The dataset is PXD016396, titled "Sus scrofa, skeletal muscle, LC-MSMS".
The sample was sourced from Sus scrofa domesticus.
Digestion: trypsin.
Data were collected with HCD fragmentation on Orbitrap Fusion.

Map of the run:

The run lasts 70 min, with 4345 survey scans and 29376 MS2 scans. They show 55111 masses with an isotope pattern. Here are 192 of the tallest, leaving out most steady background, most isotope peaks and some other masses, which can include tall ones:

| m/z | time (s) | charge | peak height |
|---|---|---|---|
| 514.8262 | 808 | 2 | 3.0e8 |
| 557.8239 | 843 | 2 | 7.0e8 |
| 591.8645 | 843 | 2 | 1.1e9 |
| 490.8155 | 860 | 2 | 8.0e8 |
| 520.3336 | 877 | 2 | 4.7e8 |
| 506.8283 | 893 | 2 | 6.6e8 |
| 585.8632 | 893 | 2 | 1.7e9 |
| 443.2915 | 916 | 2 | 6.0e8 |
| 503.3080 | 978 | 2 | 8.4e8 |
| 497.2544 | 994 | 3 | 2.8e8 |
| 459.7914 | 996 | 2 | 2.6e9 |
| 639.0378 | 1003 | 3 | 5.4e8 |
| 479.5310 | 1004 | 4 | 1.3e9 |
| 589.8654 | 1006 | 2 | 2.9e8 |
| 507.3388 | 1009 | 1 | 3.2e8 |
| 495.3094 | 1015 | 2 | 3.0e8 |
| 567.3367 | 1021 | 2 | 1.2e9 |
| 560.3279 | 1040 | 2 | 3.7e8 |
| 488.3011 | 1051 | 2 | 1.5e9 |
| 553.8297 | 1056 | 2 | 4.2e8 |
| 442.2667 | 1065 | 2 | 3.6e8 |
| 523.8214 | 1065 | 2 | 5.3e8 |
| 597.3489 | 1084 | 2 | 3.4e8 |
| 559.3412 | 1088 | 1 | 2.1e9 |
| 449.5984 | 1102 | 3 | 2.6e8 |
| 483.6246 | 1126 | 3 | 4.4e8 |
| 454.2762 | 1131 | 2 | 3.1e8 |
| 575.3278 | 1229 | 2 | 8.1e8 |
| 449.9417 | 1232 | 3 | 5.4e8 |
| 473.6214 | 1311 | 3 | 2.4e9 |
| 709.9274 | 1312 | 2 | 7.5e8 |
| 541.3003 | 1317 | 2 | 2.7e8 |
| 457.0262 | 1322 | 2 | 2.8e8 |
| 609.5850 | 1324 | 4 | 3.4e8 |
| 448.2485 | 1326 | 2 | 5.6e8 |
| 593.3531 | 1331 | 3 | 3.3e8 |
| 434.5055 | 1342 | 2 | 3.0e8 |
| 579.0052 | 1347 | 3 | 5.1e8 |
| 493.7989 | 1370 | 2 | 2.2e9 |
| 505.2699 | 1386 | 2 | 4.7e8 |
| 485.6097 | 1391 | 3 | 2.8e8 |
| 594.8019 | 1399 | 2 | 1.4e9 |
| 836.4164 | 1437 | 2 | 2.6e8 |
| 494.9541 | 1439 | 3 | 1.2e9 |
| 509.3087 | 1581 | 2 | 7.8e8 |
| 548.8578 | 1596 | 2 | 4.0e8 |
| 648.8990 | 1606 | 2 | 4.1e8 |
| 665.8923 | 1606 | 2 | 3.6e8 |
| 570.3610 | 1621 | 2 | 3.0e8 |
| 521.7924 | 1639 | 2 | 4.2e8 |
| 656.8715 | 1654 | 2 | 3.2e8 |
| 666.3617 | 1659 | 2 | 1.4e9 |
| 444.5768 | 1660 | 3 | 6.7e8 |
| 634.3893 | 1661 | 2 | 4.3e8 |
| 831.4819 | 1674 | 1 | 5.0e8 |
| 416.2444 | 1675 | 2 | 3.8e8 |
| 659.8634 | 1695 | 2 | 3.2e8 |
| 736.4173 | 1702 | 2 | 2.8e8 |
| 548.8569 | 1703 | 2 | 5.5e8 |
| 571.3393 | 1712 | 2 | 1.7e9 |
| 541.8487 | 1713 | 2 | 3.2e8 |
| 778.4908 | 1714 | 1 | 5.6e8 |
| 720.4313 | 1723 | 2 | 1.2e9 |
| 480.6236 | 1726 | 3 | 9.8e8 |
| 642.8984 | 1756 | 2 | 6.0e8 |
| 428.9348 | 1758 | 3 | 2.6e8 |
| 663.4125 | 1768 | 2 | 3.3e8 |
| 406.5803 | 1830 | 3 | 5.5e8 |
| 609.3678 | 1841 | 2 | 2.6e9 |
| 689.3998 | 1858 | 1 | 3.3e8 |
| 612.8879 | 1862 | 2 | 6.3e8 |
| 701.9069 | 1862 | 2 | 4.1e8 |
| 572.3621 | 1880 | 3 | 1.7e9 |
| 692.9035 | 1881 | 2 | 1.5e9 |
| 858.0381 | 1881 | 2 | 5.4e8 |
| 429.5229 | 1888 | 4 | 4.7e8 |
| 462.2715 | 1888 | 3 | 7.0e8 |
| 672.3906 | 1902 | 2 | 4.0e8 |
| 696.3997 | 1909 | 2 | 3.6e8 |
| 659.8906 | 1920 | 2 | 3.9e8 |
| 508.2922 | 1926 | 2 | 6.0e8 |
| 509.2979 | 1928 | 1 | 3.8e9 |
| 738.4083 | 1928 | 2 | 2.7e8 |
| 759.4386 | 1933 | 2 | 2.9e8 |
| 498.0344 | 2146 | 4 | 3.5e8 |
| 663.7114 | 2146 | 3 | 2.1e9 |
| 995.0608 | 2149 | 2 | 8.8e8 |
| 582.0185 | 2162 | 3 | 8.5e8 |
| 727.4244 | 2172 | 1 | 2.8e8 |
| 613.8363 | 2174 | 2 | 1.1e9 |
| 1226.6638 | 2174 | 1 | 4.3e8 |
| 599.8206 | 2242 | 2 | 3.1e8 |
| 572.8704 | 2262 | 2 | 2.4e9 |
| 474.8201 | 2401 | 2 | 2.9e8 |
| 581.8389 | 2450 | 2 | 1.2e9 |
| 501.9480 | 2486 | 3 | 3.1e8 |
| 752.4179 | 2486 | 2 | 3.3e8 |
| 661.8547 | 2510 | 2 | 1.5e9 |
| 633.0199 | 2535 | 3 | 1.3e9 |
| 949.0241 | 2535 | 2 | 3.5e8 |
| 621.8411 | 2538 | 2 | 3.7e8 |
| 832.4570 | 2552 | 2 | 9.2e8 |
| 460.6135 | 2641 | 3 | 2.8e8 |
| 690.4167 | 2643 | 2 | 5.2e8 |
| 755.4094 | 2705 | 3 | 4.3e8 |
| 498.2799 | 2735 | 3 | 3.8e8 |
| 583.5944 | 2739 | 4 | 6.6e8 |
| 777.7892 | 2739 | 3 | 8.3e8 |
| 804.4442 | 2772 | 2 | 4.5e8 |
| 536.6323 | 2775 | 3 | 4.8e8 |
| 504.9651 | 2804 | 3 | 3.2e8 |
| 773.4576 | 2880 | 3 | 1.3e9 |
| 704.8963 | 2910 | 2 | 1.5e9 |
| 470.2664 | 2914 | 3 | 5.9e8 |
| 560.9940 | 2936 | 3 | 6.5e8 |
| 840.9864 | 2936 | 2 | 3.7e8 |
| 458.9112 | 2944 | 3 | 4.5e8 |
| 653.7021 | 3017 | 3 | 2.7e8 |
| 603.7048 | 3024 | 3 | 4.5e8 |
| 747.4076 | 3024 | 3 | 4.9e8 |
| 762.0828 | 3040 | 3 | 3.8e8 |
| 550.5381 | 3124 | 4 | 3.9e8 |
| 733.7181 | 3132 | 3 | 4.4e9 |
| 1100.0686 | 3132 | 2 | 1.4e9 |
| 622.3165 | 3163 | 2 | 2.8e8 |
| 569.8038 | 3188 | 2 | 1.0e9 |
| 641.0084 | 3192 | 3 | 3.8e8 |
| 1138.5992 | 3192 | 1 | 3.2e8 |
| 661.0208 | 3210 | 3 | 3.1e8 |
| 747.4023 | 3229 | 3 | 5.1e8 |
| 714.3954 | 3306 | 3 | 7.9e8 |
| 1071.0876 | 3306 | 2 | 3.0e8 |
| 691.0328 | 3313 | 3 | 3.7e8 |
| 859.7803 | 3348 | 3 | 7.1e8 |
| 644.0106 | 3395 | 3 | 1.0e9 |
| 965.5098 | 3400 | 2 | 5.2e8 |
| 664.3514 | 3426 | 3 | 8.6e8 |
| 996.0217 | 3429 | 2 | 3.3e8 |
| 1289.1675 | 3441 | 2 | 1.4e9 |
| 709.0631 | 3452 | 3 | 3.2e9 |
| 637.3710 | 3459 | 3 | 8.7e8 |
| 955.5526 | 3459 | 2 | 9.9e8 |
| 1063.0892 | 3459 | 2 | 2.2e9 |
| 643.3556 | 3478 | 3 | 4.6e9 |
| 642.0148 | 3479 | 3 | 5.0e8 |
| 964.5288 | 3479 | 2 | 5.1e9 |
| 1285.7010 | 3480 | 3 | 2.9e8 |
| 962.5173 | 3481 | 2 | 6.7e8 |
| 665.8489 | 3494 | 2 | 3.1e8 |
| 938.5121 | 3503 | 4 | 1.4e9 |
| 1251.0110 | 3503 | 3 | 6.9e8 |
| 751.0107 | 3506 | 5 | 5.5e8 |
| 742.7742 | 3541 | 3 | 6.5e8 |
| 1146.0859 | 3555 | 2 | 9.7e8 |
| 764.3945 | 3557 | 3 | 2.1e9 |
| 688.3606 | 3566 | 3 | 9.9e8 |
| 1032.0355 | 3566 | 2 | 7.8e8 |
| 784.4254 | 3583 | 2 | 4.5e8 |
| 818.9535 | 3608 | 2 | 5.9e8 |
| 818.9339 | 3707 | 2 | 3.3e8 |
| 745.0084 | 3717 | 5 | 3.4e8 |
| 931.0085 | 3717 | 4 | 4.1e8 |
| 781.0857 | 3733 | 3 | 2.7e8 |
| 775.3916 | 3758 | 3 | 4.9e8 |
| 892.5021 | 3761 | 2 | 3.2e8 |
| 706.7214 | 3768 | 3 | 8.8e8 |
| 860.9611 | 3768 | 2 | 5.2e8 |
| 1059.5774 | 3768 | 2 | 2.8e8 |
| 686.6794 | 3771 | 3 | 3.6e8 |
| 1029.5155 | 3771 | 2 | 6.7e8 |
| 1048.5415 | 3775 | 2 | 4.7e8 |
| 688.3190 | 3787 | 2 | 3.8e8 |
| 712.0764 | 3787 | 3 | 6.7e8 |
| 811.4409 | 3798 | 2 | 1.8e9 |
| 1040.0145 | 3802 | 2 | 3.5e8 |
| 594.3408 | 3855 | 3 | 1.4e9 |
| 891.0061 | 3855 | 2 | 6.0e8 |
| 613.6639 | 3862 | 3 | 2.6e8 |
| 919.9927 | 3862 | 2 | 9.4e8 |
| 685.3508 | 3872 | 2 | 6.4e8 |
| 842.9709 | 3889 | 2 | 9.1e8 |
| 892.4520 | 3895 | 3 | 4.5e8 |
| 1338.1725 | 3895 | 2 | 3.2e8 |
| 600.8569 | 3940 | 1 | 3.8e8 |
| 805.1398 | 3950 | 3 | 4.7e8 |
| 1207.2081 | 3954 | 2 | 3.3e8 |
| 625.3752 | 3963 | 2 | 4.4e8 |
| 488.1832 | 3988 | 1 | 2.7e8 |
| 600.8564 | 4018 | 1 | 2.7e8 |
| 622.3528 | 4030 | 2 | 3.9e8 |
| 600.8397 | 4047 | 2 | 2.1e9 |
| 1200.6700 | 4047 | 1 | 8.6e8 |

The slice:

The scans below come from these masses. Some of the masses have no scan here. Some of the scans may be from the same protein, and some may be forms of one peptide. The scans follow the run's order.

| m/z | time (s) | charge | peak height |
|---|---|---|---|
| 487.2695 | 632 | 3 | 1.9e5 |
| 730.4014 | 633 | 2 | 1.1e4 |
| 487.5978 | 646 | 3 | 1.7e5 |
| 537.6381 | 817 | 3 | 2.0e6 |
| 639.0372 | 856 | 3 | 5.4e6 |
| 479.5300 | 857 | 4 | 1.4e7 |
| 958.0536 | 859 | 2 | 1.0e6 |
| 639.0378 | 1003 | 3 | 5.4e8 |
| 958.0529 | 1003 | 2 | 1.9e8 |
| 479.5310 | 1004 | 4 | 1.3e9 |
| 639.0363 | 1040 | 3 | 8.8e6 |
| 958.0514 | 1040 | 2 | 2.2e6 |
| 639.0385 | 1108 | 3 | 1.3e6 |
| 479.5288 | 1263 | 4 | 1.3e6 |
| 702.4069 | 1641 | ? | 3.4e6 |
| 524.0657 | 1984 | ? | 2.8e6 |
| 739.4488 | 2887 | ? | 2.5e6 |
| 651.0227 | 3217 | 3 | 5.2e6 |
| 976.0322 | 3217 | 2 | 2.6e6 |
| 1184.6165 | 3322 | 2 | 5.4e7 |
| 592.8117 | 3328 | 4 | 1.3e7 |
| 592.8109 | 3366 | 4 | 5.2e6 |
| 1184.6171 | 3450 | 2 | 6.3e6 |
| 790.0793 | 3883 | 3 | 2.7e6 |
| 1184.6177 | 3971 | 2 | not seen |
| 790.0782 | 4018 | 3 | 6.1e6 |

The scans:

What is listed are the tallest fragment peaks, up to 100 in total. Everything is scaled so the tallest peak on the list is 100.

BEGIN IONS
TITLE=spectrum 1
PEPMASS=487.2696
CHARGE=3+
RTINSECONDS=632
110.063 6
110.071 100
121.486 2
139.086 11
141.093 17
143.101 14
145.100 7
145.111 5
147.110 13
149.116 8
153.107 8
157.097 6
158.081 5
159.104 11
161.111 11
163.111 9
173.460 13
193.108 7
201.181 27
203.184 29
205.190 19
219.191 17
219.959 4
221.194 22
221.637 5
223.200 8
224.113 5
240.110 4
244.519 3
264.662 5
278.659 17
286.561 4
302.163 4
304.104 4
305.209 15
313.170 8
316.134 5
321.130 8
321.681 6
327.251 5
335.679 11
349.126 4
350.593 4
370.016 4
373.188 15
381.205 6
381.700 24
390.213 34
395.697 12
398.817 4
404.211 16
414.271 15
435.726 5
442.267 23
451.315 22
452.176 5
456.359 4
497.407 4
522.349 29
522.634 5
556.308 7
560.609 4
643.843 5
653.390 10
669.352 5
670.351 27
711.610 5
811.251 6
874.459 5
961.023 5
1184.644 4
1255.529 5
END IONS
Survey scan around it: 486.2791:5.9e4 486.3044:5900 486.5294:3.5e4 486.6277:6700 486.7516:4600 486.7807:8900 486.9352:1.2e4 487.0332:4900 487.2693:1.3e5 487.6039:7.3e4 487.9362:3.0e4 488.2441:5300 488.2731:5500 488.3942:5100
Assignments: 110.07 = immonium H, 221.64 = b1++, 278.66 = b2++, 305.21 = cleaved tag, 335.68 = b3++, 395.70 = b4-NH3++, 404.21 = b4++, 414.27 = a1, 442.27 = b1, 451.32 = y1, 522.35 = y2, 556.31 = b2, 653.39 = y3, 670.35 = b3
Top hit: [iTRAQ8plex]-HNNHMAK[iTRAQ8plex]
Confidence: high

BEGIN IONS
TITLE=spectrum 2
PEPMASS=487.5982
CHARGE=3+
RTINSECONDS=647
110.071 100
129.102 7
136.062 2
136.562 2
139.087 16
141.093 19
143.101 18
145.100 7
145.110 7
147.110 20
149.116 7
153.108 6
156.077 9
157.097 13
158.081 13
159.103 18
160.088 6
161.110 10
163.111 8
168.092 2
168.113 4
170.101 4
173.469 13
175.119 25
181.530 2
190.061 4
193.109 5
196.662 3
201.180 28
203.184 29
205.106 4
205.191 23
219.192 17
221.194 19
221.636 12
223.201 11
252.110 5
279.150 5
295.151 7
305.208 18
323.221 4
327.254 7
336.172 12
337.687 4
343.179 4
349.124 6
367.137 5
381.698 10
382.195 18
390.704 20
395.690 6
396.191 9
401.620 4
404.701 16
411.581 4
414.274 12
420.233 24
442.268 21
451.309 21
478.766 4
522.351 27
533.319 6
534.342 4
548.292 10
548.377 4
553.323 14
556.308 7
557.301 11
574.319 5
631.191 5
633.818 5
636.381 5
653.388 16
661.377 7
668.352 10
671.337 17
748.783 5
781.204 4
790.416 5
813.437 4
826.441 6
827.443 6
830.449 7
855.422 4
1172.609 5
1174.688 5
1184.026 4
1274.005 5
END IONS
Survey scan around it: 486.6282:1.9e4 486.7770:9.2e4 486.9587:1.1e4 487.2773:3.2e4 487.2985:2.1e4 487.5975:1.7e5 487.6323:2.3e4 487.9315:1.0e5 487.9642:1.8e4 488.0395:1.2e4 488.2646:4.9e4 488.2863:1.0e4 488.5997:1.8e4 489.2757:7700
Compared with scan 1, this peptide measures about 0.99 Da heavier. Shared peaks include scan 1's b1, b1++, y2 and y3. Moved by the same mass, divided by the ion's charge: that scan's b2++ to 279.15, b3 to 671.34, b3++ to 336.17, b4++ to 404.70.
Assignments: 110.07 = immonium H, 221.64 = b1++, 279.15 = b2++, 305.21 = cleaved tag, 336.17 = b3++, 396.19 = b4-NH3++, 404.70 = b4++, 414.27 = a1, 442.27 = b1, 522.35 = y2, 653.39 = y3, 671.34 = b3
Top hit: [iTRAQ8plex]-HN[Deamidated]NHMAK[iTRAQ8plex]
Confidence: medium
Other contenders: [iTRAQ8plex]-HNN[Deamidated]HMAK[iTRAQ8plex], very low
Localization is not certain.

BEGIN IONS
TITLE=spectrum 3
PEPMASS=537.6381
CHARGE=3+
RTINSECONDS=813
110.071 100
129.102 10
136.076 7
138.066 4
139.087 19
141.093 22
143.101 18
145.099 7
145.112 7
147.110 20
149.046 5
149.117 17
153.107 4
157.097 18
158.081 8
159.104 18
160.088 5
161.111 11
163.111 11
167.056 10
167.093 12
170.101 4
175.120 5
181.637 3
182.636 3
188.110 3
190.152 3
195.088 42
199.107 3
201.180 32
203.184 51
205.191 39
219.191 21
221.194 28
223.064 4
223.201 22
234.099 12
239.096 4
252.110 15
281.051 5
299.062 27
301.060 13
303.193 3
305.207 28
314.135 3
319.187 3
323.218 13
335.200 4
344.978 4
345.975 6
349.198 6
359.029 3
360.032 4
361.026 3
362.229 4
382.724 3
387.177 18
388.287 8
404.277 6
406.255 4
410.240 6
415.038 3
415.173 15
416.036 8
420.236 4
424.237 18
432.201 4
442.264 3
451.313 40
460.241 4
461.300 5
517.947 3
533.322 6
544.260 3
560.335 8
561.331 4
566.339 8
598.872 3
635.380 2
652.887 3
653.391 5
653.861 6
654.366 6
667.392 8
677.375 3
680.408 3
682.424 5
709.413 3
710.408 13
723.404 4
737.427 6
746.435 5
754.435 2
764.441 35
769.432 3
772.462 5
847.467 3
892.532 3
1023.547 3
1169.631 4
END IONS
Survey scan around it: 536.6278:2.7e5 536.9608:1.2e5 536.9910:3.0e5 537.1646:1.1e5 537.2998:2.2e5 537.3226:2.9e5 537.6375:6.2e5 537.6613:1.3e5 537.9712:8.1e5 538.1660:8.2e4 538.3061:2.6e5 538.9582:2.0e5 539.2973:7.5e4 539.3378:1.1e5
Assignments: 110.07 = immonium H, 136.08 = immonium Y, 167.09 = a2, 195.09 = b2, 234.10 = b3-H2O, 252.11 = b3, 314.14 = internal-PTD, 382.72 = y4++, 387.18 = a4, 415.17 = b4, 424.24 = b5++, 451.31 = y1, 566.34 = y2, 598.87 = y5++, 653.39 = internal-GYK[iTRAQ8plex], 667.39 = y3, 680.41 = y6++, 710.41 = internal-GGYK[iTRAQ8plex], 737.43 = y8++, 746.44 = y4-H2O, 764.44 = y4, 847.47 = b5
Top hit: HGGYK[iTRAQ8plex]PTDK[iTRAQ8plex]
Confidence: high

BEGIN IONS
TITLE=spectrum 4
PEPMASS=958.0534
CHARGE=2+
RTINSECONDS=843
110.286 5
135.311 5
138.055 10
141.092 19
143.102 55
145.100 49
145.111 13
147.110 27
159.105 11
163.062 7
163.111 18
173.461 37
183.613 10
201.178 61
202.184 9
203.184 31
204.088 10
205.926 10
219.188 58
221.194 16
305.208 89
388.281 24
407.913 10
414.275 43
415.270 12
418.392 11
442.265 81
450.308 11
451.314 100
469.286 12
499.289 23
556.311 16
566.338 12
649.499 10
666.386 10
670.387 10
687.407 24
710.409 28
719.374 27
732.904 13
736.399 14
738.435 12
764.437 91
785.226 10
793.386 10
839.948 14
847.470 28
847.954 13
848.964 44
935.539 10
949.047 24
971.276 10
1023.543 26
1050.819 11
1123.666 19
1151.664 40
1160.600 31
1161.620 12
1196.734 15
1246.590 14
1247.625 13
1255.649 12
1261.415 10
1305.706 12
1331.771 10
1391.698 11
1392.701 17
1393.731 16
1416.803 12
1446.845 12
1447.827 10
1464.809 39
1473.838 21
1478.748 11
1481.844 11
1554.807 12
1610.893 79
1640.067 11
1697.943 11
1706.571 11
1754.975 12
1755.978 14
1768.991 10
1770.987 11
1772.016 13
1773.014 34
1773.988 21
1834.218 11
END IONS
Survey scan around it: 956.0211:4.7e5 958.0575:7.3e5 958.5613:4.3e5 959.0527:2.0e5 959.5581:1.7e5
Compared with scan 3, this peptide measures about 304.20 Da heavier. Recurring here: scan 3's y1, y2 and y4. Shifted by that mass: that scan's b2 to 499.29, b3 to 556.31, b4 to 719.37, b5 to 1151.66.
Assignments: 305.21 = cleaved tag, 414.28 = a1, 442.27 = b1, 451.31 = y1, 499.29 = b2, 556.31 = b3, 566.34 = y2, 666.39 = b7-H2O++, 710.41 = internal-GGYK[iTRAQ8plex], 719.37 = b4, 732.90 = b8++, 764.44 = y4, 949.05 = parent-H2O++, 1123.67 = a5, 1151.66 = b5, 1196.73 = y5, 1331.77 = b7-H2O, 1416.80 = y7, 1464.81 = b8, 1473.84 = y8
Top hit: [iTRAQ8plex]-HGGYK[iTRAQ8plex]PTDK[iTRAQ8plex]
Confidence: high

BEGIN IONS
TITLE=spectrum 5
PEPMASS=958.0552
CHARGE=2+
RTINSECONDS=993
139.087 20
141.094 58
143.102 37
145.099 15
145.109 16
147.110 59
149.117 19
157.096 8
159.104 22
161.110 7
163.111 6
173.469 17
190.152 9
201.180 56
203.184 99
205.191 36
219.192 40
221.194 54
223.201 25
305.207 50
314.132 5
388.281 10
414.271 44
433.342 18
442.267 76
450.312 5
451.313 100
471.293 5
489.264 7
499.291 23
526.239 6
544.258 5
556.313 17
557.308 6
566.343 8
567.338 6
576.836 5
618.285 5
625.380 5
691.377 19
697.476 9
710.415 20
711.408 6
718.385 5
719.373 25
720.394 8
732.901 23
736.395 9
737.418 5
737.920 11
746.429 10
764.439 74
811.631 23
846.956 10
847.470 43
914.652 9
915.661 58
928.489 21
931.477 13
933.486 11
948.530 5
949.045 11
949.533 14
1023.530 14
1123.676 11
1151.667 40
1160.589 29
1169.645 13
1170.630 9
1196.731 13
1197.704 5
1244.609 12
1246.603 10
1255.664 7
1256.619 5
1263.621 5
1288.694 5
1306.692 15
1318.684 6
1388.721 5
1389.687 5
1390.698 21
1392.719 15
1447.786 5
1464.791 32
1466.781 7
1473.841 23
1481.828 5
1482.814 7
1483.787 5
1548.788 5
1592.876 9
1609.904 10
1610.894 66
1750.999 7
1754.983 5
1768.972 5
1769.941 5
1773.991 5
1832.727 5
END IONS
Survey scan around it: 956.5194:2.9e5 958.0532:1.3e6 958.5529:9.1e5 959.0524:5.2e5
Same precursor as scan 4, but 2 min later. Recurring here: scan 4's b5, b8, b8++, y1, y2, y4, y5 and y8.
Assignments: 314.13 = internal-PTD, 414.27 = a1, 442.27 = b1, 451.31 = y1, 471.29 = a2, 499.29 = b2, 556.31 = b3, 566.34 = y2, 567.34 = b5-H2O++, 691.38 = a4, 719.37 = b4, 732.90 = b8++, 737.42 = y8++, 746.43 = y4-H2O, 764.44 = y4, 949.05 = parent-H2O++, 949.53 = parent-NH3++, 1123.68 = a5, 1151.67 = b5, 1196.73 = y5, 1447.79 = b8-NH3, 1464.79 = b8, 1473.84 = y8
Top hit: [iTRAQ8plex]-HGGYK[iTRAQ8plex]PTDK[iTRAQ8plex]
Confidence: high

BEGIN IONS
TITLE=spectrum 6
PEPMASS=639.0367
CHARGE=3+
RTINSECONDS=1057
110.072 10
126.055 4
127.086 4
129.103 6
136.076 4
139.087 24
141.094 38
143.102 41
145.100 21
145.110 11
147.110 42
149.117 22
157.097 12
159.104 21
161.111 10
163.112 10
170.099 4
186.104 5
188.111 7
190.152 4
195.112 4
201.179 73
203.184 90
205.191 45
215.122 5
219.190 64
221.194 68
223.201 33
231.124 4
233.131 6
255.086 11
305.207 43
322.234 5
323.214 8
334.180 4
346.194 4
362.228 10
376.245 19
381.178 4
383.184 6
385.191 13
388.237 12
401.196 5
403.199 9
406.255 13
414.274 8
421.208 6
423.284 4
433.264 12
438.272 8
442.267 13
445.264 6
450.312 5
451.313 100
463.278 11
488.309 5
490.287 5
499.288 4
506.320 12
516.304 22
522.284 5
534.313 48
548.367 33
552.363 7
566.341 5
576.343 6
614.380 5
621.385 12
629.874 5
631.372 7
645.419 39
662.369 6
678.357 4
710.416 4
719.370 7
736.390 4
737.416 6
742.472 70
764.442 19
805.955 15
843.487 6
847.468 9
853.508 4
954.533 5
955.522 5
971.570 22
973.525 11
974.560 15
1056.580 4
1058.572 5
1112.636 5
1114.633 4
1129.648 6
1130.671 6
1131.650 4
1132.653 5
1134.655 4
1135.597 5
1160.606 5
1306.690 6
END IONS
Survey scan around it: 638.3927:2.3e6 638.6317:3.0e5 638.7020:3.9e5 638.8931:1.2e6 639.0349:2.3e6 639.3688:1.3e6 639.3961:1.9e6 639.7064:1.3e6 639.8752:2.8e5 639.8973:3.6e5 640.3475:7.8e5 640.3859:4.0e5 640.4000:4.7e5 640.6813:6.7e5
Same neutral mass as scan 4, at another charge, but 4 min later. Shared peaks include scan 4's b1, b2, b4, y1, y2 and y4.
Assignments: 110.07 = immonium H, 136.08 = immonium Y, 305.21 = cleaved tag, 414.27 = a1, 442.27 = b1, 451.31 = y1, 499.29 = b2, 566.34 = y2, 576.34 = b5++, 719.37 = b4, 737.42 = y8++, 764.44 = y4
Top hit: [iTRAQ8plex]-HGGYK[iTRAQ8plex]PTDK[iTRAQ8plex]
Confidence: fairly high

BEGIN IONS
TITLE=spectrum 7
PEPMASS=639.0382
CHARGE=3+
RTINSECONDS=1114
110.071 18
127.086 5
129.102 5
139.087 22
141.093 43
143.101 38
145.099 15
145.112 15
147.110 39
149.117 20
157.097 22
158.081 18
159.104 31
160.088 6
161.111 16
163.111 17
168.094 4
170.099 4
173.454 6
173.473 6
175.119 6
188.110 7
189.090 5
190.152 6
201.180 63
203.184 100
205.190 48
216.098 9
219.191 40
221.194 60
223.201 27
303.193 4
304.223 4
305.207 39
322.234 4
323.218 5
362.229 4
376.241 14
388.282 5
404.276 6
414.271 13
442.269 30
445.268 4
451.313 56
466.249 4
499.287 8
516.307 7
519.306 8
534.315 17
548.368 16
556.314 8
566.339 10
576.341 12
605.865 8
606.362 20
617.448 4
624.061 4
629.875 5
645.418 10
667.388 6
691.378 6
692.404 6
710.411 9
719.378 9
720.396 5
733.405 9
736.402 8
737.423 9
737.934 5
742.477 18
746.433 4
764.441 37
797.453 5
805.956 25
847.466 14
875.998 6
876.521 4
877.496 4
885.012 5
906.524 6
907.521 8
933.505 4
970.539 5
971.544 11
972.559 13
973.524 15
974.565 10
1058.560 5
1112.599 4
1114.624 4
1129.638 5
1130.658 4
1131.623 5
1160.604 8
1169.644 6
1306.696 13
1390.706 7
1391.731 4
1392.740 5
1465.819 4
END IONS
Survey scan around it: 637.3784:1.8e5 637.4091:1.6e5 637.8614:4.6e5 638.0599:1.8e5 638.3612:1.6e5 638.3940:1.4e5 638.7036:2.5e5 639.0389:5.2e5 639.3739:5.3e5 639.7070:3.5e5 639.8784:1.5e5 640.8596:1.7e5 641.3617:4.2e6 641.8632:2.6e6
Same neutral mass as scan 4, at another charge, but 5 min later. Recurring here: scan 4's b1, b2, b3, b4, y1, y2 and y4.
Assignments: 110.07 = immonium H, 414.27 = a1, 442.27 = b1, 451.31 = y1, 499.29 = b2, 556.31 = b3, 566.34 = y2, 576.34 = b5++, 667.39 = y3, 691.38 = a4, 719.38 = b4, 737.42 = y8++, 746.43 = y4-H2O, 764.44 = y4
Top hit: [iTRAQ8plex]-HGGYK[iTRAQ8plex]PTDK[iTRAQ8plex]
Confidence: high

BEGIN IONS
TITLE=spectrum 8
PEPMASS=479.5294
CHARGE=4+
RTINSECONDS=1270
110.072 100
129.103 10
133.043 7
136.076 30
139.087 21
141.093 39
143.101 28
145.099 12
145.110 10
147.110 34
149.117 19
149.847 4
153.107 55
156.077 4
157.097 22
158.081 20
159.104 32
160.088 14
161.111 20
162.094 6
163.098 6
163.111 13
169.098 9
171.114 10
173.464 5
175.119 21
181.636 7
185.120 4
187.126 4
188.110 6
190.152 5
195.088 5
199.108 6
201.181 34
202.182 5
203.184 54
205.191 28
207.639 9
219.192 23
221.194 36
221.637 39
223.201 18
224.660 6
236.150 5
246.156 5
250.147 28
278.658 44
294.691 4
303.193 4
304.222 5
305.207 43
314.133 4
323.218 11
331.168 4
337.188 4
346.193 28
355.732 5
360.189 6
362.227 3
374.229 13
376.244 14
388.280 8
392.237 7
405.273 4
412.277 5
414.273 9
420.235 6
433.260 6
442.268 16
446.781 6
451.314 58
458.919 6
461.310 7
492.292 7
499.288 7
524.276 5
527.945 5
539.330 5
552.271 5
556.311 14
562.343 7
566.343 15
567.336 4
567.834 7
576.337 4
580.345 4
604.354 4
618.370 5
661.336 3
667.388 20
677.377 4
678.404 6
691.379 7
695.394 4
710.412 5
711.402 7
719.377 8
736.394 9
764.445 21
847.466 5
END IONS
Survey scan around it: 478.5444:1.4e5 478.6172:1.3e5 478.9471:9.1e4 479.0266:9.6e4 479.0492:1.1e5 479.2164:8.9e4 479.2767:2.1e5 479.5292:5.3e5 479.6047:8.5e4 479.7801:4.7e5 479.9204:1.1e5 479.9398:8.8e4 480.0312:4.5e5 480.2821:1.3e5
Same neutral mass as scan 6, in a different charge state, but 4 min later. Recurring here: that scan's b1, b2, b4, b5++, y1, y2 and y4.
Assignments: 110.07 = immonium H, 136.08 = immonium Y, 221.64 = b1++, 250.15 = b2++, 278.66 = b3++, 305.21 = cleaved tag, 314.13 = internal-PTD, 360.19 = b4++, 414.27 = a1, 442.27 = b1, 451.31 = y1, 499.29 = b2, 556.31 = b3, 566.34 = y2, 567.34 = b5-H2O++, 576.34 = b5++, 667.39 = y3, 691.38 = a4, 710.41 = internal-GGYK[iTRAQ8plex], 719.38 = b4, 764.45 = y4
Top hit: [iTRAQ8plex]-HGGYK[iTRAQ8plex]PTDK[iTRAQ8plex]
Confidence: high

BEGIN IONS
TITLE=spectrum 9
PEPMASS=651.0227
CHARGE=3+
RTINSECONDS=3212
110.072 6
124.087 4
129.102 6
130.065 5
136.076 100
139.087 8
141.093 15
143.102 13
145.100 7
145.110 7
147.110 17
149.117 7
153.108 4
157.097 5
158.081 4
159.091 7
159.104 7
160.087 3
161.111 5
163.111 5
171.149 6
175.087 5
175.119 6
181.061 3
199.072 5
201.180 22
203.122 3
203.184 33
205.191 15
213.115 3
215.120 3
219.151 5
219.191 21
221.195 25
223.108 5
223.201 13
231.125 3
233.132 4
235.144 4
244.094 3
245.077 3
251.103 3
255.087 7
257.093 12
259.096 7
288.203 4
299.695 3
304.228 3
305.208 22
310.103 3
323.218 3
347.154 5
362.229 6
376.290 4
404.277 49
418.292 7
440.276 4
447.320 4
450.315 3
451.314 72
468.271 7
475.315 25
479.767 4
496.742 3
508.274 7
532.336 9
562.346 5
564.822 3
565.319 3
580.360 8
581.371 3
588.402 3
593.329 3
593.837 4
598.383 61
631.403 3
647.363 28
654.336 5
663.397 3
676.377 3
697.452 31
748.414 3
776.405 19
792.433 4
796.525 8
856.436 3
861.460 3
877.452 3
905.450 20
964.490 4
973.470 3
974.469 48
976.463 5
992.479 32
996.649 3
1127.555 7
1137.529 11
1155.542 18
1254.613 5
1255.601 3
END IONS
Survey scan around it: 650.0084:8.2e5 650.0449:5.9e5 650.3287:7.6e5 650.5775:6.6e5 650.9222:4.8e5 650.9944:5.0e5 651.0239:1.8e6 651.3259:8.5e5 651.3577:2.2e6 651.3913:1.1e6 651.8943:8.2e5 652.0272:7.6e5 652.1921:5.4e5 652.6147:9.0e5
Assignments: 136.08 = immonium Y, 223.11 = internal-SY-CO, 244.09 = internal-AGD, 245.08 = internal-DE, 251.10 = internal-SY, 299.70 = y2++, 404.28 = b1, 447.32 = a2, 451.31 = y1, 475.32 = b2, 532.34 = b3, 598.38 = y2, 647.36 = b4, 697.45 = y3, 748.41 = a5, 776.41 = b5, 796.53 = y4, 877.45 = a6, 905.45 = b6, 964.49 = a7, 974.47 = b7-H2O, 992.48 = b7, 1137.53 = b8-H2O, 1155.54 = b8, 1254.61 = b9
Top hit: [iTRAQ8plex]-VAGDEESYVVFK[iTRAQ8plex]
Confidence: high

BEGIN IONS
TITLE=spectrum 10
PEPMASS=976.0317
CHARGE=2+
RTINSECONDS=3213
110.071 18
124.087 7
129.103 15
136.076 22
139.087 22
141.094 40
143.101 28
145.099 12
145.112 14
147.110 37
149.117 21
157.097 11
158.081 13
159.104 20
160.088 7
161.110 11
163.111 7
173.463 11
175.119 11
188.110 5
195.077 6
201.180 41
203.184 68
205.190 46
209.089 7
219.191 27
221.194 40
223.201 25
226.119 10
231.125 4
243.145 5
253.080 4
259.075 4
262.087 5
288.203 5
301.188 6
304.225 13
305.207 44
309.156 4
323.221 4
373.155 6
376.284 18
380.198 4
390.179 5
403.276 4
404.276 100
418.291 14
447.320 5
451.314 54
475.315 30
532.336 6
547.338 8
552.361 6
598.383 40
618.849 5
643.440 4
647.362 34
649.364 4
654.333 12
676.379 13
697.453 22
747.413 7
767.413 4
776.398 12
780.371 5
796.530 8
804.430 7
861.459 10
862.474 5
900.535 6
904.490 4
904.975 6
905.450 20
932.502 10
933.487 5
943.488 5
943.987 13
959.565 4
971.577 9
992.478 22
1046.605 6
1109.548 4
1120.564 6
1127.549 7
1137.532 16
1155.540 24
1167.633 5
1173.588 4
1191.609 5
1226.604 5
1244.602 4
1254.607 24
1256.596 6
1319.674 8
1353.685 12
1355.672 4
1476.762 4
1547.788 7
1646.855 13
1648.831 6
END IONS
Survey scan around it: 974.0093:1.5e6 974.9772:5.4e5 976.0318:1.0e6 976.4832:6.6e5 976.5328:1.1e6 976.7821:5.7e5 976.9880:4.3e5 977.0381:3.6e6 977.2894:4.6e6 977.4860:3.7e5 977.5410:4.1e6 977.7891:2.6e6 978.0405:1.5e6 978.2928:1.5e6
Same neutral mass as scan 9, in a different charge state and at about the same time. Recurring here: that scan's b6, b7, b8, b9, y1, y2, y3 and y4.
Assignments: 136.08 = immonium Y, 376.28 = a1, 404.28 = b1, 447.32 = a2, 451.31 = y1, 475.32 = b2, 532.34 = b3, 598.38 = y2, 647.36 = b4, 697.45 = y3, 776.40 = b5, 796.53 = y4, 905.45 = b6, 959.57 = y5, 992.48 = b7, 1046.61 = y6, 1127.55 = a8, 1137.53 = b8-H2O, 1155.54 = b8, 1254.61 = b9, 1353.69 = b10, 1476.76 = y10, 1547.79 = y11
Top hit: [iTRAQ8plex]-VAGDEESYVVFK[iTRAQ8plex]
Confidence: high

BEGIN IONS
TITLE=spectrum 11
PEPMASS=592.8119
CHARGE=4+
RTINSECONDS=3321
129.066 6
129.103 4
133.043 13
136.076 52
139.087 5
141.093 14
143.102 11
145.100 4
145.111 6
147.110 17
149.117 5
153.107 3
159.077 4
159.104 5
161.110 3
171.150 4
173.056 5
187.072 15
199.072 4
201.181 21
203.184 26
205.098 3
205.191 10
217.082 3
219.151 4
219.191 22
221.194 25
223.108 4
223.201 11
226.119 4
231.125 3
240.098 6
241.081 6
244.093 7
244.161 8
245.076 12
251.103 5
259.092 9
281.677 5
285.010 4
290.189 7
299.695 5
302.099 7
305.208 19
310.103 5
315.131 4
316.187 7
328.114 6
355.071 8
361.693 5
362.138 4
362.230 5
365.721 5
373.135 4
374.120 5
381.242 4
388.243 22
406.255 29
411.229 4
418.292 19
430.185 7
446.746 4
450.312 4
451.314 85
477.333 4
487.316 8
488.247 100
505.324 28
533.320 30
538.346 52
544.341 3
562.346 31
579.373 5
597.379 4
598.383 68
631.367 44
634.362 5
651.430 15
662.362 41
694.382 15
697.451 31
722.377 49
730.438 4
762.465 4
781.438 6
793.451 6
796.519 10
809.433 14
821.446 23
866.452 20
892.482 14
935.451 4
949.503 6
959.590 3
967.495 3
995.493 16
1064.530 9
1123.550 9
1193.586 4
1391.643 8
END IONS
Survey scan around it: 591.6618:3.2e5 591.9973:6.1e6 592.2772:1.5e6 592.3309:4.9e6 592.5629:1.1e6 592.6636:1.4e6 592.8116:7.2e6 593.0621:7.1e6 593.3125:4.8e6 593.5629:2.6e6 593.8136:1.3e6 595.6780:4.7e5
Relative to scan 10, the neutral mass is about 417.17 Da heavier. Shared peaks include that scan's y1, y2, y3 and y4. Shifted by that mass: that scan's b1 to 821.45 (b5 here), b2 to 892.48 (b6 here), b3 to 949.50 (b7 here), b4 to 1064.53 (b8 here).
Assignments: 133.04 = immonium C(cam), 136.08 = immonium Y, 244.09 = internal-AGD, 299.70 = y2++, 302.10 = internal-GDE, 373.14 = internal-AGDE, 374.12 = internal-DEE, 406.26 = b1, 451.31 = y1, 477.33 = a2, 487.32 = b2-H2O, 505.32 = b2, 544.34 = b3-H2O, 562.35 = b3, 598.38 = y2, 694.38 = a4, 697.45 = y3, 722.38 = b4, 793.45 = a5, 796.52 = y4, 821.45 = b5, 892.48 = b6, 949.50 = b7, 959.59 = y5, 1064.53 = b8, 1391.64 = b11-H2O
Top hit: [iTRAQ8plex]-TVGC[Carbamidomethyl]VAGDEESYVVFK[iTRAQ8plex]
Confidence: high
Probable co-eluting peptide: [iTRAQ8plex]-LDEFGEQLSK[iTRAQ8plex] [z=3] - 533.32 = b2, 538.35 = y2, 651.43 = y3, 662.36 = b3, 809.43 = b4, 866.45 = b5, 995.49 = b6, 1123.55 = b7

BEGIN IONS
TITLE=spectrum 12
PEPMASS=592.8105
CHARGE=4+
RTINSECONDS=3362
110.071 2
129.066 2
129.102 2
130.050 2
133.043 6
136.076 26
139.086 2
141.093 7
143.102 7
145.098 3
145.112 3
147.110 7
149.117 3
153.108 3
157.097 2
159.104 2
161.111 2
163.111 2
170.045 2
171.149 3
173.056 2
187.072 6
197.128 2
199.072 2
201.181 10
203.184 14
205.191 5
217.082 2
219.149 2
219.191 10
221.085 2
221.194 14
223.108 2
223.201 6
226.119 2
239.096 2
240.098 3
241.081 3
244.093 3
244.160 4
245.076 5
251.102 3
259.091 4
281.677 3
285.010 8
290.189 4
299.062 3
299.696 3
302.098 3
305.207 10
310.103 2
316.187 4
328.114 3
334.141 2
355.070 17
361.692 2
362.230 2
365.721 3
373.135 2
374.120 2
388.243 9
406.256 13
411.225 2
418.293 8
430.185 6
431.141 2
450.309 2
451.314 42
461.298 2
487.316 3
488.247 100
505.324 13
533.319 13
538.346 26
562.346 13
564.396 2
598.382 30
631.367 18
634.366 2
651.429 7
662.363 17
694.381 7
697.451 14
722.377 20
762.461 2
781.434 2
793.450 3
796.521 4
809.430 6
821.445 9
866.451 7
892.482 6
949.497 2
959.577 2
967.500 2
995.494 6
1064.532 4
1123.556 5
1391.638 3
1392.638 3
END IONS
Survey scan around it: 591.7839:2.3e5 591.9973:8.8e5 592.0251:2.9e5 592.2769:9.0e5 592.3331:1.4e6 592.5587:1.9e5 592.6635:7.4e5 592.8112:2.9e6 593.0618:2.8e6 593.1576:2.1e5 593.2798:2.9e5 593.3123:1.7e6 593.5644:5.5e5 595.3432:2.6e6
The same precursor as scan 11. Shared peaks include scan 11's b7, b8, y1, y2, y2++, y3, y4 and y5.
Assignments: 133.04 = immonium C(cam), 136.08 = immonium Y, 244.09 = internal-AGD, 299.70 = y2++, 302.10 = internal-GDE, 373.14 = internal-AGDE, 374.12 = internal-DEE, 406.26 = b1, 431.14 = internal-GDEE, 451.31 = y1, 487.32 = b2-H2O, 505.32 = b2, 562.35 = b3, 598.38 = y2, 694.38 = a4, 697.45 = y3, 722.38 = b4, 793.45 = a5, 796.52 = y4, 821.45 = b5, 892.48 = b6, 949.50 = b7, 959.58 = y5, 1064.53 = b8, 1391.64 = b11-H2O, 1392.64 = b11-H2O isotope
Top hit: [iTRAQ8plex]-TVGC[Carbamidomethyl]VAGDEESYVVFK[iTRAQ8plex]
Confidence: high

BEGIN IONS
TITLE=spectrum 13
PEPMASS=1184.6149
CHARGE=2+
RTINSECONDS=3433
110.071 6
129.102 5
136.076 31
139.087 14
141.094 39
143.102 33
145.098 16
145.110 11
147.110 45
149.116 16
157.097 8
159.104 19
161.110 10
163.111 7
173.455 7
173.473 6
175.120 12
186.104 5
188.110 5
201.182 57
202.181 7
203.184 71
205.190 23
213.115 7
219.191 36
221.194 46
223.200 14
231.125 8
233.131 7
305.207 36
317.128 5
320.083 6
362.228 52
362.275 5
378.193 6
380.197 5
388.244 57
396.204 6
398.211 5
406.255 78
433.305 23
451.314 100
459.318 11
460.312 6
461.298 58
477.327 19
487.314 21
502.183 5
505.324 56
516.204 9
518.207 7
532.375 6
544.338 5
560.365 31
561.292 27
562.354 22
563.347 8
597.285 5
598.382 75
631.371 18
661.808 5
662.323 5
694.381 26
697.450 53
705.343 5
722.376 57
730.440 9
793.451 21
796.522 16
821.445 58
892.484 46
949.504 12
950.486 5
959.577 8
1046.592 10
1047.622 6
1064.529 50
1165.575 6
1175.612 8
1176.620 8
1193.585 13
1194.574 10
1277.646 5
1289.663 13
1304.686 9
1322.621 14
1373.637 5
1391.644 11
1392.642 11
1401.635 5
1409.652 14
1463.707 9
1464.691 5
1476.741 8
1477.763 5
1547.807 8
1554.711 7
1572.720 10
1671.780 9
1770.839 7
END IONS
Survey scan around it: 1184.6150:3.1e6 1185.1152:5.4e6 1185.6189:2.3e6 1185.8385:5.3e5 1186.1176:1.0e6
The same neutral mass as scan 12, at another charge. Shared peaks include that scan's b6, b7, b8, y1, y2, y3, y4 and y5.
Assignments: 129.10 = internal-VG-CO, 136.08 = immonium Y, 157.10 = internal-VG, 317.13 = internal-VGC[Carbamidomethyl], 406.26 = b1, 433.31 = y1-H2O, 451.31 = y1, 477.33 = a2, 487.31 = b2-H2O, 505.32 = b2, 544.34 = b3-H2O, 562.35 = b3, 598.38 = y2, 694.38 = a4, 697.45 = y3, 722.38 = b4, 793.45 = a5, 796.52 = y4, 821.45 = b5, 892.48 = b6, 949.50 = b7, 959.58 = y5, 1046.59 = y6, 1064.53 = b8, 1165.58 = a9, 1175.61 = parent-H2O++, 1193.59 = b9, 1304.69 = y8, 1322.62 = b10, 1391.64 = b11-H2O, 1392.64 = b11-H2O isotope, 1409.65 = b11, 1476.74 = y10, 1547.81 = y11, 1554.71 = b12-H2O, 1572.72 = b12, 1671.78 = b13, 1770.84 = b14
Top hit: [iTRAQ8plex]-TVGC[Carbamidomethyl]VAGDEESYVVFK[iTRAQ8plex]
Confidence: high

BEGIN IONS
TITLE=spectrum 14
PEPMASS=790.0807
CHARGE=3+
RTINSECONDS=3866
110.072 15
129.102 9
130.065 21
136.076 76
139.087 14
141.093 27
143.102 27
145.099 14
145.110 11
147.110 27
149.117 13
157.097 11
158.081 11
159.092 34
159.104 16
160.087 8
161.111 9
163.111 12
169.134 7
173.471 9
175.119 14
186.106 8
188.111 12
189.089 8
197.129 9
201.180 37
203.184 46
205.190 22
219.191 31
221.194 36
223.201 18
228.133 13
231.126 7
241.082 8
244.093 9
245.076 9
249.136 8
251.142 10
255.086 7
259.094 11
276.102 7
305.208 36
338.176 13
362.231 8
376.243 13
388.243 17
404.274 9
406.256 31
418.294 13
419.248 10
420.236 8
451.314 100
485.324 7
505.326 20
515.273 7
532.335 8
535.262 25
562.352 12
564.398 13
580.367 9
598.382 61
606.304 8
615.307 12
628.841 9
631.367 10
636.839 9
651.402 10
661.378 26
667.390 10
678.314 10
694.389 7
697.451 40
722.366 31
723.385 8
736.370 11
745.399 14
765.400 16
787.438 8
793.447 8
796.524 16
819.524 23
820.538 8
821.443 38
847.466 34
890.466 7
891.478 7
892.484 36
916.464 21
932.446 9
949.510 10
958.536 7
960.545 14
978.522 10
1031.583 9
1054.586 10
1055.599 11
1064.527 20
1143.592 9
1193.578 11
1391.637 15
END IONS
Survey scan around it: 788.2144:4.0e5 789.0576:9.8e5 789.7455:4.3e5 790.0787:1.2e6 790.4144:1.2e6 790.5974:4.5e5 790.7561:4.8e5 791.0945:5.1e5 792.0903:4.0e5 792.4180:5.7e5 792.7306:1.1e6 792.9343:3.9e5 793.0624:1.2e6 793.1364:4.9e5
The same neutral mass as scan 11, at another charge, but 9 min later. Recurring here: that scan's b5, b6, b7, b8, y1, y2, y3 and y4.
Assignments: 136.08 = immonium Y, 228.13 = internal-VAG, 244.09 = internal-AGD, 406.26 = b1, 451.31 = y1, 505.33 = b2, 562.35 = b3, 598.38 = y2, 697.45 = y3, 722.37 = b4, 765.40 = y11-H2O++, 793.45 = a5, 796.52 = y4, 821.44 = b5, 892.48 = b6, 932.45 = y14++, 949.51 = b7, 1064.53 = b8, 1193.58 = b9, 1391.64 = b11-H2O
Top hit: [iTRAQ8plex]-TVGC[Carbamidomethyl]VAGDEESYVVFK[iTRAQ8plex]
Confidence: high

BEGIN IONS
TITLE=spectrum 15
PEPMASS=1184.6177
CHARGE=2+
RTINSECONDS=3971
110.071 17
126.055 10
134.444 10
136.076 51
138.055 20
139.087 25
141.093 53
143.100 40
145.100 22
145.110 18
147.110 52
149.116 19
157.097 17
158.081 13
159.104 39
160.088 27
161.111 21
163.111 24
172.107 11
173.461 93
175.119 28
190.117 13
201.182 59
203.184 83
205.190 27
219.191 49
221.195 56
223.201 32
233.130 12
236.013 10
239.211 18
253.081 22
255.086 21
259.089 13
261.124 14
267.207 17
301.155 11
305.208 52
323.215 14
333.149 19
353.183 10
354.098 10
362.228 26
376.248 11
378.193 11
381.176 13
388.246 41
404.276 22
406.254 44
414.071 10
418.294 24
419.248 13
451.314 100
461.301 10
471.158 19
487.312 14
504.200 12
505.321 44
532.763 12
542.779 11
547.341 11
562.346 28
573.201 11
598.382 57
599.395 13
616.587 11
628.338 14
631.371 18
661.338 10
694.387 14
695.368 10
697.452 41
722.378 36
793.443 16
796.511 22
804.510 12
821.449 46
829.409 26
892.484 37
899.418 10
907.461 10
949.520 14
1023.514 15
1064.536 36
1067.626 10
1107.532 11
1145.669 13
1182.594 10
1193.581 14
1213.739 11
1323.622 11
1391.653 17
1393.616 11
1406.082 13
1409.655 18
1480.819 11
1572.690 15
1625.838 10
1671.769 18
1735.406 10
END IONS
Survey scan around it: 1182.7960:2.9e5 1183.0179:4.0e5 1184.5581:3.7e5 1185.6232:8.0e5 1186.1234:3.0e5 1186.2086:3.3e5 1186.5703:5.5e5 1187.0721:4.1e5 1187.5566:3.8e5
Same neutral mass as scan 14, in a different charge state, but 2 min later. The peaks in common include that scan's b6, b7, b8, b9, y1, y2, y3 and y4.
Assignments: 136.08 = immonium Y, 305.21 = cleaved tag, 406.25 = b1, 451.31 = y1, 487.31 = b2-H2O, 505.32 = b2, 562.35 = b3, 598.38 = y2, 697.45 = y3, 722.38 = b4, 796.51 = y4, 821.45 = b5, 892.48 = b6, 949.52 = b7, 1064.54 = b8, 1193.58 = b9, 1391.65 = b11-H2O, 1409.66 = b11, 1572.69 = b12, 1671.77 = b13
Top hit: [iTRAQ8plex]-TVGC[Carbamidomethyl]VAGDEESYVVFK[iTRAQ8plex]
Confidence: high

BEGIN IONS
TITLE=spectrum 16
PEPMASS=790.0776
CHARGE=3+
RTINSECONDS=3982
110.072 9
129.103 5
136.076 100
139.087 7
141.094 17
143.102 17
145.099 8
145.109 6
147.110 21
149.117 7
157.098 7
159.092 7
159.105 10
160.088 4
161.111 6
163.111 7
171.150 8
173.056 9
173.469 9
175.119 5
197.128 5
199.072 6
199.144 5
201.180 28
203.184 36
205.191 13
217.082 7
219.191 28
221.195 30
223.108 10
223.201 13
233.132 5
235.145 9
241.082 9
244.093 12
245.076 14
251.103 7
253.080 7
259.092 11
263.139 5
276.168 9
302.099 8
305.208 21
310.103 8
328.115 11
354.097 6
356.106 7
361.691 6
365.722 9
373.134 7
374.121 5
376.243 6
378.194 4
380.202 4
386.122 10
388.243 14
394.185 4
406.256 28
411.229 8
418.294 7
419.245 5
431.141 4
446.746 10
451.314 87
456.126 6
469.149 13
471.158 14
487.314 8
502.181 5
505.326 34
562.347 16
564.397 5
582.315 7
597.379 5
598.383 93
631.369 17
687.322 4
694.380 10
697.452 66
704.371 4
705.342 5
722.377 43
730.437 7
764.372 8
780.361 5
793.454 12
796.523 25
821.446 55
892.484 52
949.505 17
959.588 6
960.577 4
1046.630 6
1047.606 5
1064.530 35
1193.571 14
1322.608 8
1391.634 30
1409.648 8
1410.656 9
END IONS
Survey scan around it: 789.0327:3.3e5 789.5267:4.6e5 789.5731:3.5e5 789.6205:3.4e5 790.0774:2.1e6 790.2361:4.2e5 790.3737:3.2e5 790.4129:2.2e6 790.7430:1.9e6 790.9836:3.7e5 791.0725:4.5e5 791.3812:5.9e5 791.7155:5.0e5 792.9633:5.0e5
The same neutral mass as scan 12, in a different charge state, but 10 min later. Shared peaks include scan 12's b6, b7, b8, y1, y2, y3, y4 and y5.
Assignments: 129.10 = internal-VG-CO, 136.08 = immonium Y, 157.10 = internal-VG, 171.15 = internal-VV-CO, 173.06 = internal-GD, 199.07 = internal-ES-H2O, 199.14 = internal-VV, 217.08 = internal-ES, 223.11 = internal-SY-CO, 235.15 = internal-YV-CO, 241.08 = internal-EE-H2O, 244.09 = internal-AGD, 245.08 = internal-DE, 251.10 = internal-SY, 259.09 = internal-EE, 263.14 = internal-YV, 302.10 = internal-GDE, 373.13 = internal-AGDE, 406.26 = b1, 431.14 = internal-GDEE, 451.31 = y1, 487.31 = b2-H2O, 505.33 = b2, 562.35 = b3, 598.38 = y2, 694.38 = a4, 697.45 = y3, 704.37 = b4-H2O, 722.38 = b4, 793.45 = a5, 796.52 = y4, 821.45 = b5, 892.48 = b6, 949.51 = b7, 959.59 = y5, 1064.53 = b8, 1193.57 = b9, 1322.61 = b10, 1391.63 = b11-H2O, 1409.65 = b11, 1410.66 = b11 isotope
Top hit: [iTRAQ8plex]-TVGC[Carbamidomethyl]VAGDEESYVVFK[iTRAQ8plex]
Confidence: high

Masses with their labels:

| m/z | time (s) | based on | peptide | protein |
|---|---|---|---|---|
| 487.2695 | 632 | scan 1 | [iTRAQ8plex]-HNNHMAK[iTRAQ8plex] | CKM (or a close relative) |
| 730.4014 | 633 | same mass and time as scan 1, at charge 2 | [iTRAQ8plex]-HNNHMAK[iTRAQ8plex] | CKM (or a close relative) |
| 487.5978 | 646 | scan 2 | [iTRAQ8plex]-HN[Deamidated]NHMAK[iTRAQ8plex] (site uncertain) | CKM (or a close relative) |
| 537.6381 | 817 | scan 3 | HGGYK[iTRAQ8plex]PTDK[iTRAQ8plex] | CKM |
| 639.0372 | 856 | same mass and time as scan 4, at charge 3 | [iTRAQ8plex]-HGGYK[iTRAQ8plex]PTDK[iTRAQ8plex] | CKM |
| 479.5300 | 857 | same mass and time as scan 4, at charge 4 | [iTRAQ8plex]-HGGYK[iTRAQ8plex]PTDK[iTRAQ8plex] | CKM |
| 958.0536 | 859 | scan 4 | [iTRAQ8plex]-HGGYK[iTRAQ8plex]PTDK[iTRAQ8plex] | CKM |
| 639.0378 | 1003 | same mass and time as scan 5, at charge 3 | [iTRAQ8plex]-HGGYK[iTRAQ8plex]PTDK[iTRAQ8plex] | CKM |
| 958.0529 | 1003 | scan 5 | [iTRAQ8plex]-HGGYK[iTRAQ8plex]PTDK[iTRAQ8plex] | CKM |
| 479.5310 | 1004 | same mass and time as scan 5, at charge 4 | [iTRAQ8plex]-HGGYK[iTRAQ8plex]PTDK[iTRAQ8plex] | CKM |
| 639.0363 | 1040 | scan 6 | [iTRAQ8plex]-HGGYK[iTRAQ8plex]PTDK[iTRAQ8plex] | CKM |
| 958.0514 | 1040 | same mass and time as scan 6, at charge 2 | [iTRAQ8plex]-HGGYK[iTRAQ8plex]PTDK[iTRAQ8plex] | CKM |
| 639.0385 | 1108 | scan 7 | [iTRAQ8plex]-HGGYK[iTRAQ8plex]PTDK[iTRAQ8plex] | CKM |
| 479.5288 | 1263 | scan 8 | [iTRAQ8plex]-HGGYK[iTRAQ8plex]PTDK[iTRAQ8plex] | CKM |
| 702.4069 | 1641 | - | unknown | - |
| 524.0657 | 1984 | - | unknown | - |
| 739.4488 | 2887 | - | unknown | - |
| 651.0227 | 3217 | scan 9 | [iTRAQ8plex]-VAGDEESYVVFK[iTRAQ8plex] | CKM |
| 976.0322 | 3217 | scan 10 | [iTRAQ8plex]-VAGDEESYVVFK[iTRAQ8plex] | CKM |
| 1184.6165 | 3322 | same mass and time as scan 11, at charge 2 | [iTRAQ8plex]-TVGC[Carbamidomethyl]VAGDEESYVVFK[iTRAQ8plex] | CKM |
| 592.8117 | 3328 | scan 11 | [iTRAQ8plex]-TVGC[Carbamidomethyl]VAGDEESYVVFK[iTRAQ8plex] | CKM |
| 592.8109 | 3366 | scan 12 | [iTRAQ8plex]-TVGC[Carbamidomethyl]VAGDEESYVVFK[iTRAQ8plex] | CKM |
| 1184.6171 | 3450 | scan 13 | [iTRAQ8plex]-TVGC[Carbamidomethyl]VAGDEESYVVFK[iTRAQ8plex] | CKM |
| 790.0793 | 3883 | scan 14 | [iTRAQ8plex]-TVGC[Carbamidomethyl]VAGDEESYVVFK[iTRAQ8plex] | CKM |
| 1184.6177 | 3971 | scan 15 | [iTRAQ8plex]-TVGC[Carbamidomethyl]VAGDEESYVVFK[iTRAQ8plex] | CKM |
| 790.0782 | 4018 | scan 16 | [iTRAQ8plex]-TVGC[Carbamidomethyl]VAGDEESYVVFK[iTRAQ8plex] | CKM |

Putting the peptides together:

- Scans 1, 2, 3, 4, 5, 6, 7, 8, 9, 10, 11, 12, 13, 14, 15 and 16: 4 peptides of Creatine kinase M-type (CKM, Q5XLD3). These scans cover residues 26-32, 71-86 and 97-105 of its 381 residues. 1 of the peptides could also come from a close relative.